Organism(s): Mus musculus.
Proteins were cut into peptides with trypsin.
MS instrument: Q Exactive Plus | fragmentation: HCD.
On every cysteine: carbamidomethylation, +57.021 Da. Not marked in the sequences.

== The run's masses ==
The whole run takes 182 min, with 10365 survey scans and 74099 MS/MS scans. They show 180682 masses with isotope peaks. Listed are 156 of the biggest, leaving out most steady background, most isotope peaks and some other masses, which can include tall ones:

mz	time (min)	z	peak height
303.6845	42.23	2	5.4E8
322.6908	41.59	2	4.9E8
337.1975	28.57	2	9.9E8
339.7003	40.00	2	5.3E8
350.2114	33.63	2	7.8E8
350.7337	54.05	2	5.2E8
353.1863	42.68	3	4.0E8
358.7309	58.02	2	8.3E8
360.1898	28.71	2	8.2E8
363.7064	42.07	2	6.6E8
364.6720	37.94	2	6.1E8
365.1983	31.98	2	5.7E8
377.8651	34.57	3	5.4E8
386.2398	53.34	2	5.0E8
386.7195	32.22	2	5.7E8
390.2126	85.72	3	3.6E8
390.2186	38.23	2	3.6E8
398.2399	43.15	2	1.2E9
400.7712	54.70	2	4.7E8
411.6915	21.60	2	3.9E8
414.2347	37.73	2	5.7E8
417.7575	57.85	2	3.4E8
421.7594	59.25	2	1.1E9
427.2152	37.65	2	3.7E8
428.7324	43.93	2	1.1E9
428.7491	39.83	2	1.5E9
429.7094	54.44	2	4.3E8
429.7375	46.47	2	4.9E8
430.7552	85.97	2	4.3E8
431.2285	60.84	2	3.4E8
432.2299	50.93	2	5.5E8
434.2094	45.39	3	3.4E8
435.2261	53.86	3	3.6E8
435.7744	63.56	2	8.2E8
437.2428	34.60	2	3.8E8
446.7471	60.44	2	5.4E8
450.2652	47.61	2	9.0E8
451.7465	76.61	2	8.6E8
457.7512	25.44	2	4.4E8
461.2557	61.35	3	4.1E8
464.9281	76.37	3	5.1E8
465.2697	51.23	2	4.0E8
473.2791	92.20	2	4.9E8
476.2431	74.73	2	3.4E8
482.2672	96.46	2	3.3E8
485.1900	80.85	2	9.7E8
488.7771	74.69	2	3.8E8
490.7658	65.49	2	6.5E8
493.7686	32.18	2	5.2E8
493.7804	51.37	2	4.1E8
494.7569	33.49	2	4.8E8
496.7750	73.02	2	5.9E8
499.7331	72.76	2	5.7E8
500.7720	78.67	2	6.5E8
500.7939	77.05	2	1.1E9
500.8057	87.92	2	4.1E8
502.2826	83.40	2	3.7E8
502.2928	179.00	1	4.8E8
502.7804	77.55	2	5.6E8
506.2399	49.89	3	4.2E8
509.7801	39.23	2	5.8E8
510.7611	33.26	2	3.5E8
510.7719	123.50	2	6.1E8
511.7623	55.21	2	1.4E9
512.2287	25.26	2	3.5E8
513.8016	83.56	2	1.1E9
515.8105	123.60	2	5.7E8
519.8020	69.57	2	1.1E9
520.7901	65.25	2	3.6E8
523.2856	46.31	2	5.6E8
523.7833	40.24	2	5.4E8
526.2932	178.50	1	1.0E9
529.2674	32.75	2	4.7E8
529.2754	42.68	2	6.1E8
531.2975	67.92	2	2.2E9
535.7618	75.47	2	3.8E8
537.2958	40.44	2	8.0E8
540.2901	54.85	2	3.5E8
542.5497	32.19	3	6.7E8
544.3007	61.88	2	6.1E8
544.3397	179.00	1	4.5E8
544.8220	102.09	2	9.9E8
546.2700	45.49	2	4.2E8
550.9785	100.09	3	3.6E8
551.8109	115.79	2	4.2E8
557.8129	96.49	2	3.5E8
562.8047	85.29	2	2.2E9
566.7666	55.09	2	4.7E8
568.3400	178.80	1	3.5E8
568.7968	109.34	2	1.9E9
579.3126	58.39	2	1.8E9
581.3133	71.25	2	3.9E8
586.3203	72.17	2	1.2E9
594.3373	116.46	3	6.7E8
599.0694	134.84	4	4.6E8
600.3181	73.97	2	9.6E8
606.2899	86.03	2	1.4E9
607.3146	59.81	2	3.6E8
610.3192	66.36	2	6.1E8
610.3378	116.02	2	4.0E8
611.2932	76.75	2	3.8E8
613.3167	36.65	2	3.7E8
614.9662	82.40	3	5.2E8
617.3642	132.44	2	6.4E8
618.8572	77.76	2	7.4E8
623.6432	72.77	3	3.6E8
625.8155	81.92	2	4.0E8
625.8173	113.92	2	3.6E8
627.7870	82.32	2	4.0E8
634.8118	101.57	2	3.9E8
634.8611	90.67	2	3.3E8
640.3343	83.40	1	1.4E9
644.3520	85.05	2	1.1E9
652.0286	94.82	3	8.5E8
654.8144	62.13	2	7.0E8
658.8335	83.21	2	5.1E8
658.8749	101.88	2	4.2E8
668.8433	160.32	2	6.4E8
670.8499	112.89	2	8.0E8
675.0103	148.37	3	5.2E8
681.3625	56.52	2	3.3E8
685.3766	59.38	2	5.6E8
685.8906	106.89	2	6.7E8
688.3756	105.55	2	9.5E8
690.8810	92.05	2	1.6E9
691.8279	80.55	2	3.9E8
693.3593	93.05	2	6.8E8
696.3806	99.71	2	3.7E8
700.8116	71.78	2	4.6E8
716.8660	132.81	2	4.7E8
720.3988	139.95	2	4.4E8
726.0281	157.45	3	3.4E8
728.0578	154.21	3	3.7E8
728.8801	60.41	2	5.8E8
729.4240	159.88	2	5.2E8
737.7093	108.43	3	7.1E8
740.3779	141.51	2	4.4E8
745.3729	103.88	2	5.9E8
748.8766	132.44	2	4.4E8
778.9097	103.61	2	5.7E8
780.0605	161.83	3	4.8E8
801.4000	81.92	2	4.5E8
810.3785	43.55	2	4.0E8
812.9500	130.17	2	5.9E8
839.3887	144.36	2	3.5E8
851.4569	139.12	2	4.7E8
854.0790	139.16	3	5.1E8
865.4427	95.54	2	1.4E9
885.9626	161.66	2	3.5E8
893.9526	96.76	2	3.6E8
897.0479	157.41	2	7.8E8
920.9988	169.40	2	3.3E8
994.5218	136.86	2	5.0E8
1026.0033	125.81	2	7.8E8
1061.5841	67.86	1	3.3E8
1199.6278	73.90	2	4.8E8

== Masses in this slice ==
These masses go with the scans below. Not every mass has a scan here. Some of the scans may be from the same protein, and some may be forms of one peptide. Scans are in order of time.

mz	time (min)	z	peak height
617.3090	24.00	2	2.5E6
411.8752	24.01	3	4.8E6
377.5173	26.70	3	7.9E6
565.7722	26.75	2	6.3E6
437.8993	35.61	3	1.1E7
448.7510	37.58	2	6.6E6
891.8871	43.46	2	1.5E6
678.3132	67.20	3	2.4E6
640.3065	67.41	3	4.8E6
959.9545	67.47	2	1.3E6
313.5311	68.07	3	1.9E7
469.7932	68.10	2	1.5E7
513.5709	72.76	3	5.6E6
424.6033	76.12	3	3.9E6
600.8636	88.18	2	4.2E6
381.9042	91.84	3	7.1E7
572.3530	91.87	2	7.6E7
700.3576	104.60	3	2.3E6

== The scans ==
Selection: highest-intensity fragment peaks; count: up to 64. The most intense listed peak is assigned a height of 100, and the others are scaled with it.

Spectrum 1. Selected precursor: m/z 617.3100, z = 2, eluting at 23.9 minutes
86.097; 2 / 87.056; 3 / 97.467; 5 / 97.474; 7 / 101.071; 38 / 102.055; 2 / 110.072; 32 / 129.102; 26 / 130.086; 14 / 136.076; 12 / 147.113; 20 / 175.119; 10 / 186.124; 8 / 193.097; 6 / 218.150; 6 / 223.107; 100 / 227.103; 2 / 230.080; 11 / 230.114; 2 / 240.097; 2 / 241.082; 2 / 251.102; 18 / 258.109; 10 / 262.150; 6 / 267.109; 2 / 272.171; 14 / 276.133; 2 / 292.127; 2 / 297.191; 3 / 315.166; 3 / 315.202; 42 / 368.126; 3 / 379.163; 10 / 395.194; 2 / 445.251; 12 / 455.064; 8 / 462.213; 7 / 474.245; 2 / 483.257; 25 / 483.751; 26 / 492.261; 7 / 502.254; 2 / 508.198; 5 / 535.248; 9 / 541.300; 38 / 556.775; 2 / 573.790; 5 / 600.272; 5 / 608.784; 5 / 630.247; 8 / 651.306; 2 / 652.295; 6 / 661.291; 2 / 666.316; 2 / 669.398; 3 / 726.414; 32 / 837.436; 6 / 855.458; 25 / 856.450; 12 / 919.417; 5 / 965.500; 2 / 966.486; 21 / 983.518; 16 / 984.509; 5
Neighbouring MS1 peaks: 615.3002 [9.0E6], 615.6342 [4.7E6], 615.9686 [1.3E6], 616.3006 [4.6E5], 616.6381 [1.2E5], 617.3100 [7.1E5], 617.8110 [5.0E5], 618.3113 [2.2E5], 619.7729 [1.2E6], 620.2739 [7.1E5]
Interpretation: SYQEGKPEPAK
Chance of being right: 99%
Assigned peaks: Q immonium 101.071 | E immonium 102.055 | y1-H2O 129.102 | y1-NH3 130.086 | Y immonium 136.076 | y1 147.113 | int. GK 186.124 | y2 218.150 | a2 223.107 | int. PE 227.103 | int. QE-CO 230.114 | int. QE-H2O 240.097 | b2 251.102 | int. QE 258.109 | y5-H2O^2 262.150 | int. YQ 292.127 | y3-H2O 297.191 | int. EGK 315.166 | y3 315.202 | b3 379.163 | int. PEPA 395.194 | y9-H2O^2 483.257 | y9-NH3^2 483.751 | y9^2 492.261 | b4 508.198 | b10-H2O^2 535.248 | y5 541.300 | y10^2 573.790 | y6 669.398 | y7 726.414 | y8 855.458 | b8 919.417 | y9-H2O 965.500 | y9-NH3 966.486 | y9 983.518

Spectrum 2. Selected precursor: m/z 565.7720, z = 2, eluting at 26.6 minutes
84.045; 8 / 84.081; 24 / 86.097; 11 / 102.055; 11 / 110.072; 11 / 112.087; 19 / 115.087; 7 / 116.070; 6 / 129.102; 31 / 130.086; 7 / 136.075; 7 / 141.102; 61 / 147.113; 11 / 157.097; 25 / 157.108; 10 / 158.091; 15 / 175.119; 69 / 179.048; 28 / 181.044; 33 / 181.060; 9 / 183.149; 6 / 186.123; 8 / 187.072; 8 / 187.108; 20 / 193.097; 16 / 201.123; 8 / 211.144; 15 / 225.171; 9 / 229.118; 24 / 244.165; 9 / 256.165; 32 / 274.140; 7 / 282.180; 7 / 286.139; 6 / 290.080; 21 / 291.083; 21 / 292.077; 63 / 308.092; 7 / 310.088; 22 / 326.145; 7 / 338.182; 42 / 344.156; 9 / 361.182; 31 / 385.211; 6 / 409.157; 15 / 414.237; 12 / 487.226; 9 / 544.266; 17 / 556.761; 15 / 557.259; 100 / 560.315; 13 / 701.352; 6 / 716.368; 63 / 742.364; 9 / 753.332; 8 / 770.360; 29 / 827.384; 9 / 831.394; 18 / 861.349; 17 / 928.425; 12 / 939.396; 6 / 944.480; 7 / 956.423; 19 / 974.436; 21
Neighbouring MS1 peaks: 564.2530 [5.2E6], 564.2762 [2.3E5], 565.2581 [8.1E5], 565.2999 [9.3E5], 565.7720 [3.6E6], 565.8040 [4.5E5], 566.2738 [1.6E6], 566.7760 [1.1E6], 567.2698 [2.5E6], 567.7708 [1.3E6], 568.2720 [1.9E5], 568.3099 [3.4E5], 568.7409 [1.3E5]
Interpretation: RLGCGPEGER
Chance of being right: 99%
Assigned peaks: E-H2O immonium 84.045 | L/I immonium 86.097 | E immonium 102.055 | R-NH3 immonium 112.087 | y1-H2O 157.108 | y1-NH3 158.091 | y1 175.119 | y3-NH3 344.156 | y3 361.182 | b5 544.266 | p-H2O^2 556.761 | p-NH3^2 557.259 | a7 742.364 | b7-NH3 753.332 | b7 770.360 | b8 827.384 | y8 861.349 | a9 928.425 | b9-NH3 939.396 | b9 956.423 | y9 974.436

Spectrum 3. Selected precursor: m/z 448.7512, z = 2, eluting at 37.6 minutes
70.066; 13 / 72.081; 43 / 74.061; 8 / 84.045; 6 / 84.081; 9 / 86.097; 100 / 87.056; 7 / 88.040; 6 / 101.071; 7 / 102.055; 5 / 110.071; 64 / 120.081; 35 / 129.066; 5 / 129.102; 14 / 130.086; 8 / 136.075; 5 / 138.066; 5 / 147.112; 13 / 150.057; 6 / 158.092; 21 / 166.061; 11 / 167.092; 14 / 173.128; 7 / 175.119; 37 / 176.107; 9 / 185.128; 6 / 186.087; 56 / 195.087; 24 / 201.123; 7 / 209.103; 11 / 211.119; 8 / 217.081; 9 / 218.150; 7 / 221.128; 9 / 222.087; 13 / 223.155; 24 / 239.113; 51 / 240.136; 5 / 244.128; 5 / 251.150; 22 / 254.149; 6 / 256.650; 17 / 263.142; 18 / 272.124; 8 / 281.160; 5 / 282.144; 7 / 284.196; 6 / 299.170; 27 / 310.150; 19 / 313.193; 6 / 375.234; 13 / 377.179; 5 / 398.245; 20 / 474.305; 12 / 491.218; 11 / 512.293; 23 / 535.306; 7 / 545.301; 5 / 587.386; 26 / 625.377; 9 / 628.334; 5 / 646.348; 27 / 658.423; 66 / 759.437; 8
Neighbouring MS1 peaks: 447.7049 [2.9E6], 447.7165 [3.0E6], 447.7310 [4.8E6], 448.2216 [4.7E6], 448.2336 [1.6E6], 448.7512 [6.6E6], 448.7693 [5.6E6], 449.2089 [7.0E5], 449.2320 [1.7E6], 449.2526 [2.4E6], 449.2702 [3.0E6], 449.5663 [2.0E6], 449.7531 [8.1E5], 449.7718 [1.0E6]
Interpretation: HIEVRDK
Chance of being right: 25%
Alternative assignments: HLAEAISR, probability 20%; HLSLANNK, probability 10%
Assigned peaks for the leading candidate: V immonium 72.081 | E-H2O immonium 84.045 | K-NH3 immonium 84.081 | L/I immonium 86.097 | D immonium 88.040 | E immonium 102.055 | H immonium 110.071 | y1-H2O 129.102 | y1-NH3 130.086 | y1 147.112 | a2 223.155 | b4^2 240.136 | y2-H2O 244.128 | b2 251.150 | y5-H2O 628.334 | y5 646.348 | y6 759.437

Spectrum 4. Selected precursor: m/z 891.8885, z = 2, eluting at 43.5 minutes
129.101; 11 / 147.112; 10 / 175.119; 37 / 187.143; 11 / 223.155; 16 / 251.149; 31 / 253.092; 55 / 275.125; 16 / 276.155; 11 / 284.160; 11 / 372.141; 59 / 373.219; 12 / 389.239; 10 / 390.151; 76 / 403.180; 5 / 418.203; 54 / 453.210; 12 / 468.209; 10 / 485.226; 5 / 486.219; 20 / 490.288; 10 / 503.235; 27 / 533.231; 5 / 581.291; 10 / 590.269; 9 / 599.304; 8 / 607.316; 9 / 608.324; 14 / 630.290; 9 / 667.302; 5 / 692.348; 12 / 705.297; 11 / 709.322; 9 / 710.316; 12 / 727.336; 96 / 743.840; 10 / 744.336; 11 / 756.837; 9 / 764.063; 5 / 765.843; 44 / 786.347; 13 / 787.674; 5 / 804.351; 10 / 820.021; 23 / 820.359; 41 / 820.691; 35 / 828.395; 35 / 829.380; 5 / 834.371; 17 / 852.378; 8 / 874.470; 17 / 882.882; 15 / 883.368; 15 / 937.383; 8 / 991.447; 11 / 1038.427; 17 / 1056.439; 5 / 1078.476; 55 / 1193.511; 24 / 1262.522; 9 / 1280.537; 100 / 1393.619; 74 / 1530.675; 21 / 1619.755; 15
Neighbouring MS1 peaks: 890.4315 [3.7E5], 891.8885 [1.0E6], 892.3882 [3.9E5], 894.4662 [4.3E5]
Interpretation: DHHLSDSYTPPDQDR
Chance of being right: 99%
Assigned peaks: y1 175.119 | int. HL-CO 223.155 | int. HL 251.149 | b2 253.092 | int. HH 275.125 | b3-H2O 372.141 | b3 390.151 | int. LSDS 403.180 | y3 418.203 | int. HLSD 453.210 | b4-H2O 485.226 | b4 503.235 | y4 533.231 | b5 590.269 | y5 630.290 | b6 705.297 | y6-H2O 709.322 | y6-NH3 710.316 | y6 727.336 | y13-H2O^2 756.837 | y13^2 765.843 | y7 828.395 | y14^2 834.371 | p-H2O^2 882.882 | p-NH3^2 883.368 | b8-H2O 937.383 | y8 991.447 | b9-H2O 1038.427 | b9 1056.439 | y9 1078.476 | y10 1193.511 | y11-H2O 1262.522 | y11 1280.537 | y12 1393.619 | y13 1530.675

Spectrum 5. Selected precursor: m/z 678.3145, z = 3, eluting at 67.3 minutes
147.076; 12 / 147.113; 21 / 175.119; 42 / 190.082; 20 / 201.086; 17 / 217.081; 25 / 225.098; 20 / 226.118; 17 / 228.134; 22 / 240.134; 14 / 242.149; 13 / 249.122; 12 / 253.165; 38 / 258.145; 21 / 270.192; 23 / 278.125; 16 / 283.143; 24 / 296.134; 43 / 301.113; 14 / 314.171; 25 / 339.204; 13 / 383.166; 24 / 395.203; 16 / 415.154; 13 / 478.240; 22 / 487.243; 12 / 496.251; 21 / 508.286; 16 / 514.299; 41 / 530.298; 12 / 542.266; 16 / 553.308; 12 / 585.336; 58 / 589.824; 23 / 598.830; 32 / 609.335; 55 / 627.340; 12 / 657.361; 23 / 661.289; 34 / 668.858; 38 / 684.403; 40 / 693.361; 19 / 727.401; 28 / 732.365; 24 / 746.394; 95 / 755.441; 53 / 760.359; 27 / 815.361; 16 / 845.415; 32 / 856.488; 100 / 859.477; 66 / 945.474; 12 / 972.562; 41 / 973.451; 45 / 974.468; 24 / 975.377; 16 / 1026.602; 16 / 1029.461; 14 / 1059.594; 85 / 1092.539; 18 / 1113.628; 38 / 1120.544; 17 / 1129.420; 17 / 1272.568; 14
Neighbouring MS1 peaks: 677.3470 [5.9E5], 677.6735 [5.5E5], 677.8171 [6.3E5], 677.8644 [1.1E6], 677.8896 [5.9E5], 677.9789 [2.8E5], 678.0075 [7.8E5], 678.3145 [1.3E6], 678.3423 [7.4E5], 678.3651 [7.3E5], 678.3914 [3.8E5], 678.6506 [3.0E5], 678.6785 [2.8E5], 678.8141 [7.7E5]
Interpretation: RCVMNVPSLCGTDHTER via the M+1 peak
Chance of being right: 80%
Assigned peaks: y1 175.119 | y4 542.266 | b5 661.289 | a6 732.365 | b6 760.359 | y7 815.361 | y11 1272.568

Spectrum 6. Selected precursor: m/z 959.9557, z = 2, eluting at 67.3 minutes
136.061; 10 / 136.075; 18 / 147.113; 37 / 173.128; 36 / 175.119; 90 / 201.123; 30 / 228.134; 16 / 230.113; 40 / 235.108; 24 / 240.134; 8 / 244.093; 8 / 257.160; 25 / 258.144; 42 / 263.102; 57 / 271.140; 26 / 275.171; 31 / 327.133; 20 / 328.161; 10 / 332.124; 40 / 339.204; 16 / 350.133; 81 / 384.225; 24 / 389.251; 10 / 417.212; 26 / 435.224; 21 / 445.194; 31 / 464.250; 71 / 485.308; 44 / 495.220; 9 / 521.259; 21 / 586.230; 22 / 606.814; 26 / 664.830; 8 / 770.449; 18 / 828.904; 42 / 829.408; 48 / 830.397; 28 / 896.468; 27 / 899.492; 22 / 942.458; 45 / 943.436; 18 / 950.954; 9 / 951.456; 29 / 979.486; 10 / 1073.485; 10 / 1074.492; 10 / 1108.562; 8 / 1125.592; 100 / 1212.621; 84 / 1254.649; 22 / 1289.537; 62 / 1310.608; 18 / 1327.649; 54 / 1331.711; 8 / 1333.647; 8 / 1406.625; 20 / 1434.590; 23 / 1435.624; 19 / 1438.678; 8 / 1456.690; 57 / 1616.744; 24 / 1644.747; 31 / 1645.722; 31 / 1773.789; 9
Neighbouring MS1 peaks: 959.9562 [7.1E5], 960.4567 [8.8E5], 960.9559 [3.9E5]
Interpretation: FDSLEDSPEEREPLQK
Chance of being right: 99%
Assigned peaks: y1 147.113 | int. SL-CO 173.128 | int. SL 201.123 | a2 235.108 | y2-H2O 257.160 | y2-NH3 258.144 | b2 263.102 | y2 275.171 | b3-H2O 332.124 | int. PLQ 339.204 | b3 350.133 | int. DSLE 445.194 | y4 485.308 | y10^2 606.814 | y6 770.449 | y14^2 828.904 | y14^2 13C 829.408 | y7 899.492 | p-H2O^2 950.954 | y9-NH3 1108.562 | y9 1125.592 | y10 1212.621 | y11-NH3 1310.608 | y11 1327.649 | b12 1434.590 | y12-H2O 1438.678 | y12 1456.690 | a14 1616.744 | b14 1644.747

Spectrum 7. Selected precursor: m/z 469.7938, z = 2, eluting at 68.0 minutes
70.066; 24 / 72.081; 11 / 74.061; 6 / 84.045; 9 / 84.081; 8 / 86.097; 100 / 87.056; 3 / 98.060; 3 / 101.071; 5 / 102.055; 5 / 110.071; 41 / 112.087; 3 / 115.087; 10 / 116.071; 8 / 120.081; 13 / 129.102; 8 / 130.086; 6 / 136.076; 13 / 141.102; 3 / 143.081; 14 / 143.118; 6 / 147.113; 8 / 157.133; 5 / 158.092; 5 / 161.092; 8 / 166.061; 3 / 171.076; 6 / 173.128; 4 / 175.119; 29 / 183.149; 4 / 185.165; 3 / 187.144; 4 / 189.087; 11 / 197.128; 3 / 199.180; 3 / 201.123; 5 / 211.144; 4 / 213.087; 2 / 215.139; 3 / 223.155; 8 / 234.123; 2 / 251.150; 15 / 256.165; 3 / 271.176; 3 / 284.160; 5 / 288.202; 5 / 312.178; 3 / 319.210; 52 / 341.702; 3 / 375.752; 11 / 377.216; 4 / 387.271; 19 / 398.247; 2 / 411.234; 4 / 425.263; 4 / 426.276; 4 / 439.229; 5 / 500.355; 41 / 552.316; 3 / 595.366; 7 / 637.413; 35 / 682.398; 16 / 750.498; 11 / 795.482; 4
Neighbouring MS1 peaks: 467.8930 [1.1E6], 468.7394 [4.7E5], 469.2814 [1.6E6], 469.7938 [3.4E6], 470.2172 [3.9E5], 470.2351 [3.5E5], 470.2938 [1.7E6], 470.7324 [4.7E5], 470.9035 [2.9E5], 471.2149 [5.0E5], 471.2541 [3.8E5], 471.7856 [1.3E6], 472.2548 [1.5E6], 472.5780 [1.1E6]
Interpretation: STLIVHLR
Chance of being right: 99%
Assigned peaks: V immonium 72.081 | T immonium 74.061 | L/I immonium 86.097 | H immonium 110.071 | R-NH3 immonium 112.087 | y1-NH3 158.092 | a2 161.092 | b2-H2O 171.076 | y1 175.119 | int. TL-CO 187.144 | b2 189.087 | int. TL-H2O 197.128 | int. TL 215.139 | int. HL-CO 223.155 | int. HL 251.150 | y2-NH3 271.176 | b3-H2O 284.160 | y2 288.202 | y5^2 319.210 | y6^2 375.752 | y3 425.263 | y7^2 426.276 | y5 637.413 | y6 750.498
Apparently also in the isolation window: AALSGLLHR, 2+, precursor 469.28. Ions: b2 143.081 | b3 256.165 | y2 312.178 | y5 595.366 | y6 682.398 | y7 795.482

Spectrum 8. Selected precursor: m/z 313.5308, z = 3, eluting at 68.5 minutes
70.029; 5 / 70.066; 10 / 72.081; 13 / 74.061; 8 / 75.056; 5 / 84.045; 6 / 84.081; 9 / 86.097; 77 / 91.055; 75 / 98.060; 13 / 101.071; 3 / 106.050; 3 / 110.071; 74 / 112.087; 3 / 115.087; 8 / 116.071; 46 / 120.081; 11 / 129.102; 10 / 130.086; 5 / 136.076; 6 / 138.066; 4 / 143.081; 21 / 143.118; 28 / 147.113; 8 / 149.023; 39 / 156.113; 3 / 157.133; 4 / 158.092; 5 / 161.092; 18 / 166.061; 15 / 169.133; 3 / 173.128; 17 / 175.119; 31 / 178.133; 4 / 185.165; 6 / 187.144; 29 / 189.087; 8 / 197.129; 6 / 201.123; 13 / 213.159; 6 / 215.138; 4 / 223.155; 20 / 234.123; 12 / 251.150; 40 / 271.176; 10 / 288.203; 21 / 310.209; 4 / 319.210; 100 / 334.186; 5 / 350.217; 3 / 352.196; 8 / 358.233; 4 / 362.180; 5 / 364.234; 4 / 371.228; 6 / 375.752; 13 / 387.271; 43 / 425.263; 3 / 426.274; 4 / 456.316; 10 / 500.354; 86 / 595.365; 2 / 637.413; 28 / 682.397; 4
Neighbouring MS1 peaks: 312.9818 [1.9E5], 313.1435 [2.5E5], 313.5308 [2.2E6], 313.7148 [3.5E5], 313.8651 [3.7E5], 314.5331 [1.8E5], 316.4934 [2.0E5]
The same neutral mass as scan 7, in a different charge state. Recurring here: that scan's b2, y1, y2, y3, y5, y5^2, y6^2 and y7^2.
Interpretation: STLIVHLR
Chance of being right: 99%
Assigned peaks: V immonium 72.081 | T immonium 74.061 | L/I immonium 86.097 | H immonium 110.071 | R-NH3 immonium 112.087 | y1-NH3 158.092 | a2 161.092 | y1 175.119 | b2 189.087 | y2-NH3 271.176 | y2 288.203 | y5^2 319.210 | int. IVH 350.217 | y6^2 375.752 | y3 425.263 | y7^2 426.274 | y5 637.413

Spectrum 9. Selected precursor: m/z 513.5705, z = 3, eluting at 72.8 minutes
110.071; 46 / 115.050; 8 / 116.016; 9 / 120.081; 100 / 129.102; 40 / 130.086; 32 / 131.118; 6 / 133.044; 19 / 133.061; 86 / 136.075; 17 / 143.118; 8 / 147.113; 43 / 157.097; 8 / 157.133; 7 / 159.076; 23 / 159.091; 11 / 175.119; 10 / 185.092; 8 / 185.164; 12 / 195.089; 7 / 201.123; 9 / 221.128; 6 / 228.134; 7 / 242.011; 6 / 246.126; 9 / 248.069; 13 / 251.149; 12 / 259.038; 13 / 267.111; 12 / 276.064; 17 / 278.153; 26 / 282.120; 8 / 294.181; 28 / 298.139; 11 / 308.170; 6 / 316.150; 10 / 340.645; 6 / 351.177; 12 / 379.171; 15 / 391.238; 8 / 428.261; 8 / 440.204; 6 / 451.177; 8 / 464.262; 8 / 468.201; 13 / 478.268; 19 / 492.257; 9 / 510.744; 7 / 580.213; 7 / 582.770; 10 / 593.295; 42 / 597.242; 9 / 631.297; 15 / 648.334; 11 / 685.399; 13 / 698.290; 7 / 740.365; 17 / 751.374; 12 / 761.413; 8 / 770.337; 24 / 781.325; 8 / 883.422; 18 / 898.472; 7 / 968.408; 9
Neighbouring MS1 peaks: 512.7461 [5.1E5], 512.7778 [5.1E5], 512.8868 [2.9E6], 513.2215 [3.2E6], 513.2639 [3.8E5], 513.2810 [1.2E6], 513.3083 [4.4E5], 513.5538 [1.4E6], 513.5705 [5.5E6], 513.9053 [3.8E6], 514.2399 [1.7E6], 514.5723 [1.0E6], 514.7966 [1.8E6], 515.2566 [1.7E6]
Interpretation: none found

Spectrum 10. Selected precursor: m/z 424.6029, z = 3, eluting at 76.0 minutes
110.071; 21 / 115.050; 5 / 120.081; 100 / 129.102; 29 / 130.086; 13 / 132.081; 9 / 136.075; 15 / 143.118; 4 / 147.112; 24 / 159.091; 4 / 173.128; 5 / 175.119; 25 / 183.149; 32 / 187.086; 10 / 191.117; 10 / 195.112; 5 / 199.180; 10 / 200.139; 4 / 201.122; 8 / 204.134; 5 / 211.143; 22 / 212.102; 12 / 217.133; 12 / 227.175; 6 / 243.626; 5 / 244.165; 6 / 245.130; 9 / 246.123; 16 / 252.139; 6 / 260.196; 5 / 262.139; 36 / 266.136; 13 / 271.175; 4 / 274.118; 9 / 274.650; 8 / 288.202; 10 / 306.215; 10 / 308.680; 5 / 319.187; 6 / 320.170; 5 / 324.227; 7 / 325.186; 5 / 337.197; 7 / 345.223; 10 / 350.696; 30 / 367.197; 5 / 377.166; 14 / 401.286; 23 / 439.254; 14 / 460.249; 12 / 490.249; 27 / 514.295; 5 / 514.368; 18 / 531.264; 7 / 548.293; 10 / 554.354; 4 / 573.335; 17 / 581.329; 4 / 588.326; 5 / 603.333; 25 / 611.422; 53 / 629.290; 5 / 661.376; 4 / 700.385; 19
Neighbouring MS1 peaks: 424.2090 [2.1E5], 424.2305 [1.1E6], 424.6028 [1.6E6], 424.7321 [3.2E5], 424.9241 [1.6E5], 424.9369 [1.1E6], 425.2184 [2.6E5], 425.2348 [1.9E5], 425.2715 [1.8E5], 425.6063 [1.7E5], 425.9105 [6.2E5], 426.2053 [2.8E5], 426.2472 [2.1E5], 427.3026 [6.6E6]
Interpretation: KAHPNLPILIR
Chance of being right: 99%
Assigned peaks: H immonium 110.071 | y1 175.119 | b2 200.139 | b5-NH3^2 266.136 | y2-NH3 271.175 | b5^2 274.650 | y2 288.202 | y5^2 306.215 | b3-H2O 319.187 | b3-NH3 320.170 | int. LPI 324.227 | int. PNL 325.186 | b3 337.197 | y3 401.286 | y4 514.368 | b5-NH3 531.264 | b5 548.293 | y5 611.422 | b6 661.376

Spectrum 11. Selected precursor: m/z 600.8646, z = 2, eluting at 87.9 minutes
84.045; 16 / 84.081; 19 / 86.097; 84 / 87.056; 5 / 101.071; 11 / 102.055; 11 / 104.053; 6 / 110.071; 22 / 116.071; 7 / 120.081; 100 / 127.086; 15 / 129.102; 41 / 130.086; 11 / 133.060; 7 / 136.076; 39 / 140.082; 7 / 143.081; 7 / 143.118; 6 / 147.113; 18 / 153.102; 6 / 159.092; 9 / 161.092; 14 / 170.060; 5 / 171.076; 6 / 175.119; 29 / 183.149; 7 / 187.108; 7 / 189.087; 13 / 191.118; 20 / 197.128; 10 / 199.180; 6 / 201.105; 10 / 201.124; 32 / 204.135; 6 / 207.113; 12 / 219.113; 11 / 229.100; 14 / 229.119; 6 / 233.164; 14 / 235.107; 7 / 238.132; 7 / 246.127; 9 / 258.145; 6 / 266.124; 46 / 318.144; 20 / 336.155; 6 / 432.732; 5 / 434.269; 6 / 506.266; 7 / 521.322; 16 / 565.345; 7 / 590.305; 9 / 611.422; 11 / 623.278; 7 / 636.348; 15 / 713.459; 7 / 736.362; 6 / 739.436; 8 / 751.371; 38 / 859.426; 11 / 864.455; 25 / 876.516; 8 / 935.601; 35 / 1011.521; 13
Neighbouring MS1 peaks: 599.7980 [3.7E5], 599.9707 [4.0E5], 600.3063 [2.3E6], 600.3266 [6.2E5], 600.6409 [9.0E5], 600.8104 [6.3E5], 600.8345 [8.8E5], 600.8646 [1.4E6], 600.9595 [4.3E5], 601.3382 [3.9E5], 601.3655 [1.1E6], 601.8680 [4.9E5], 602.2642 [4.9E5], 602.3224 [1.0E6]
Interpretation: no reliable match

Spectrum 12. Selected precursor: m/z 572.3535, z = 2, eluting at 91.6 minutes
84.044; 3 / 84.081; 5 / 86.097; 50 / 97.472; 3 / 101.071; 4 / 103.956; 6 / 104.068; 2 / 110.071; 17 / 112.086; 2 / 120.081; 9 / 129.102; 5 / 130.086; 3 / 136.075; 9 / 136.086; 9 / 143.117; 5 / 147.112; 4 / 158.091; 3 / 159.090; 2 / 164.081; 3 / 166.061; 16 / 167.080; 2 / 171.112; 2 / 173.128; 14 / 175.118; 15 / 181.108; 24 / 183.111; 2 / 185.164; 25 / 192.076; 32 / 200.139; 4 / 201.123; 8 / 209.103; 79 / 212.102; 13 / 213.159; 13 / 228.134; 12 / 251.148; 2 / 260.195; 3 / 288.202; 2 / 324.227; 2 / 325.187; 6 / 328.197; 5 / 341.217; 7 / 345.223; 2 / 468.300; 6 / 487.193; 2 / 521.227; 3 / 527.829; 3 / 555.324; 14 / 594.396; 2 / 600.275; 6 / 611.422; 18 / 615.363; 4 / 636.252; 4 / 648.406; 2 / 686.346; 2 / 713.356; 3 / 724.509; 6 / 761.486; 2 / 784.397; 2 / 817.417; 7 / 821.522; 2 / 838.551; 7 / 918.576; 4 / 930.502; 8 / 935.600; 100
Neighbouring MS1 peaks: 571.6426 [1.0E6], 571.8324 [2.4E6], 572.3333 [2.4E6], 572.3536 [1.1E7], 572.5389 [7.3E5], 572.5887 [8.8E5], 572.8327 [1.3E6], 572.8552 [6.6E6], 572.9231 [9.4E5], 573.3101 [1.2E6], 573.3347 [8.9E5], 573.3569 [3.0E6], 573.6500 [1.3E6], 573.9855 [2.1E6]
Against scan 10, this peptide measures about 128.09 Da lighter. Recurring here: that scan's y1, y2 and y5. Shifted by that mass: that scan's b3 to 209.103 (b2 here).
Interpretation: AHPNLPILIR
Chance of being right: 99%
Assigned peaks: L/I immonium 86.097 | H immonium 110.071 | R-NH3 immonium 112.086 | y1-NH3 158.091 | y1 175.118 | a2 181.108 | int. NL-CO 200.139 | b2 209.103 | int. PN 212.102 | int. NL 228.134 | y2 288.202 | int. LPI 324.227 | int. PNL 325.187 | y8^2 468.300 | y5-NH3 594.396 | y5 611.422 | int. PNLPIL 648.406 | y6 724.509 | y7-NH3 821.522 | y7 838.551 | y8-NH3 918.576 | y8 935.600

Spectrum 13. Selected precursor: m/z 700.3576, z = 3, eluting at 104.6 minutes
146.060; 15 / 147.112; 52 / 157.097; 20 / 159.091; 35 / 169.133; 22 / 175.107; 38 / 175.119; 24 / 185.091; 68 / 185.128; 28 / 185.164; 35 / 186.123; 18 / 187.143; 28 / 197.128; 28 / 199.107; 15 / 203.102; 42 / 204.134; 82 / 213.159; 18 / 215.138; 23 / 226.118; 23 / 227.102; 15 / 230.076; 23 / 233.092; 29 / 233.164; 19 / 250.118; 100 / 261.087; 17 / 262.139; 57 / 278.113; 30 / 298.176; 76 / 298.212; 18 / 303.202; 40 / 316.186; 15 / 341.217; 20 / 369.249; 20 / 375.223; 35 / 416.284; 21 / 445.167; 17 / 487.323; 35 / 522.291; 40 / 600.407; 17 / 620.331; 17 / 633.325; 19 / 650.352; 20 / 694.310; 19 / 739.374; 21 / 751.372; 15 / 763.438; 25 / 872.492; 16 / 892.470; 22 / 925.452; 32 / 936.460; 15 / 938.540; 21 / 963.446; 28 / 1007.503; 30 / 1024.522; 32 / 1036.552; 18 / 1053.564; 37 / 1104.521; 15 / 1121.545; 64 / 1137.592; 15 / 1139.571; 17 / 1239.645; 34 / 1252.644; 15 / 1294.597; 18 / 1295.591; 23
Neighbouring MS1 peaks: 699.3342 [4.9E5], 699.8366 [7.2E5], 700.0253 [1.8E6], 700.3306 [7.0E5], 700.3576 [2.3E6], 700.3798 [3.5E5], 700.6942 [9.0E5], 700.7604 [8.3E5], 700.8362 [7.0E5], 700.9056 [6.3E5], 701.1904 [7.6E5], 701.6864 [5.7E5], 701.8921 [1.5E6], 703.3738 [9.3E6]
Interpretation: TTLVDNNTWN(deam)NSHIALVGK via the M+1 peak
Chance of being right: 85%
Assigned peaks: y1 147.112 | W immonium 159.091 | a2 175.107 | b2-H2O 185.091 | y2-H2O 186.123 | b2 203.102 | y2 204.134 | b3-H2O 298.176 | int. IAL 298.212 | y3 303.202 | b3 316.186 | int. ALVG 341.217 | y4 416.284 | int. DNNT 445.167 | y5 487.323 | y6 600.407 | y11^2 620.331 | y9 938.540 | y10 1053.564 | y11 1239.645

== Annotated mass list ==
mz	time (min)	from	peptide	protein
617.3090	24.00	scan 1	SYQEGKPEPAK	Sdhaf4
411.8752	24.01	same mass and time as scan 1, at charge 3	SYQEGKPEPAK	Sdhaf4
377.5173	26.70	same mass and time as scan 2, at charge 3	RLGCGPEGER	Prkcb (or a close relative)
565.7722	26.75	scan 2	RLGCGPEGER	Prkcb (or a close relative)
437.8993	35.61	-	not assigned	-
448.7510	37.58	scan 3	HIEVRDK (only a guess)	-
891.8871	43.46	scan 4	DHHLSDSYTPPDQDR	Hapln1
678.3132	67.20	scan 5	RCVMNVPSLCGTDHTER via the M+1 peak (uncertain)	Prkcb, if the peptide is right
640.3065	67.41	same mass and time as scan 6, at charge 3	FDSLEDSPEEREPLQK	Sdhaf4
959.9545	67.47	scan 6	FDSLEDSPEEREPLQK	Sdhaf4
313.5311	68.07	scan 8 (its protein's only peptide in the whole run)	STLIVHLR	Zfp334 (rests on one peptide)
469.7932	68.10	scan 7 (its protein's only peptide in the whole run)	STLIVHLR	Zfp334 (rests on one peptide)
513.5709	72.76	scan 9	not assigned	-
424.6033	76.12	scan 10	KAHPNLPILIR	Ndufa2
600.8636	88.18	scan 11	not assigned	-
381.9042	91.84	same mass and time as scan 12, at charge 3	AHPNLPILIR	Ndufa2
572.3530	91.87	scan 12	AHPNLPILIR	Ndufa2
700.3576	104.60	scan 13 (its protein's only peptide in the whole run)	TTLVDNNTWN(deam)NSHIALVGK via the M+1 peak	Stt3b (rests on one peptide)

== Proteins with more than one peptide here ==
- Scans 1 and 6: 2 peptides of Succinate dehydrogenase assembly factor 4, mitochondrial (Sdhaf4, Q8BTE0). These scans cover residues 31-41 and 54-69 of its 104 residues.
- Scans 10 and 12: 2 peptides of NADH dehydrogenase [ubiquinone] 1 alpha subcomplex subunit 2 (Ndufa2, Q9CQ75). These scans cover residues 46-56 of its 99 residues.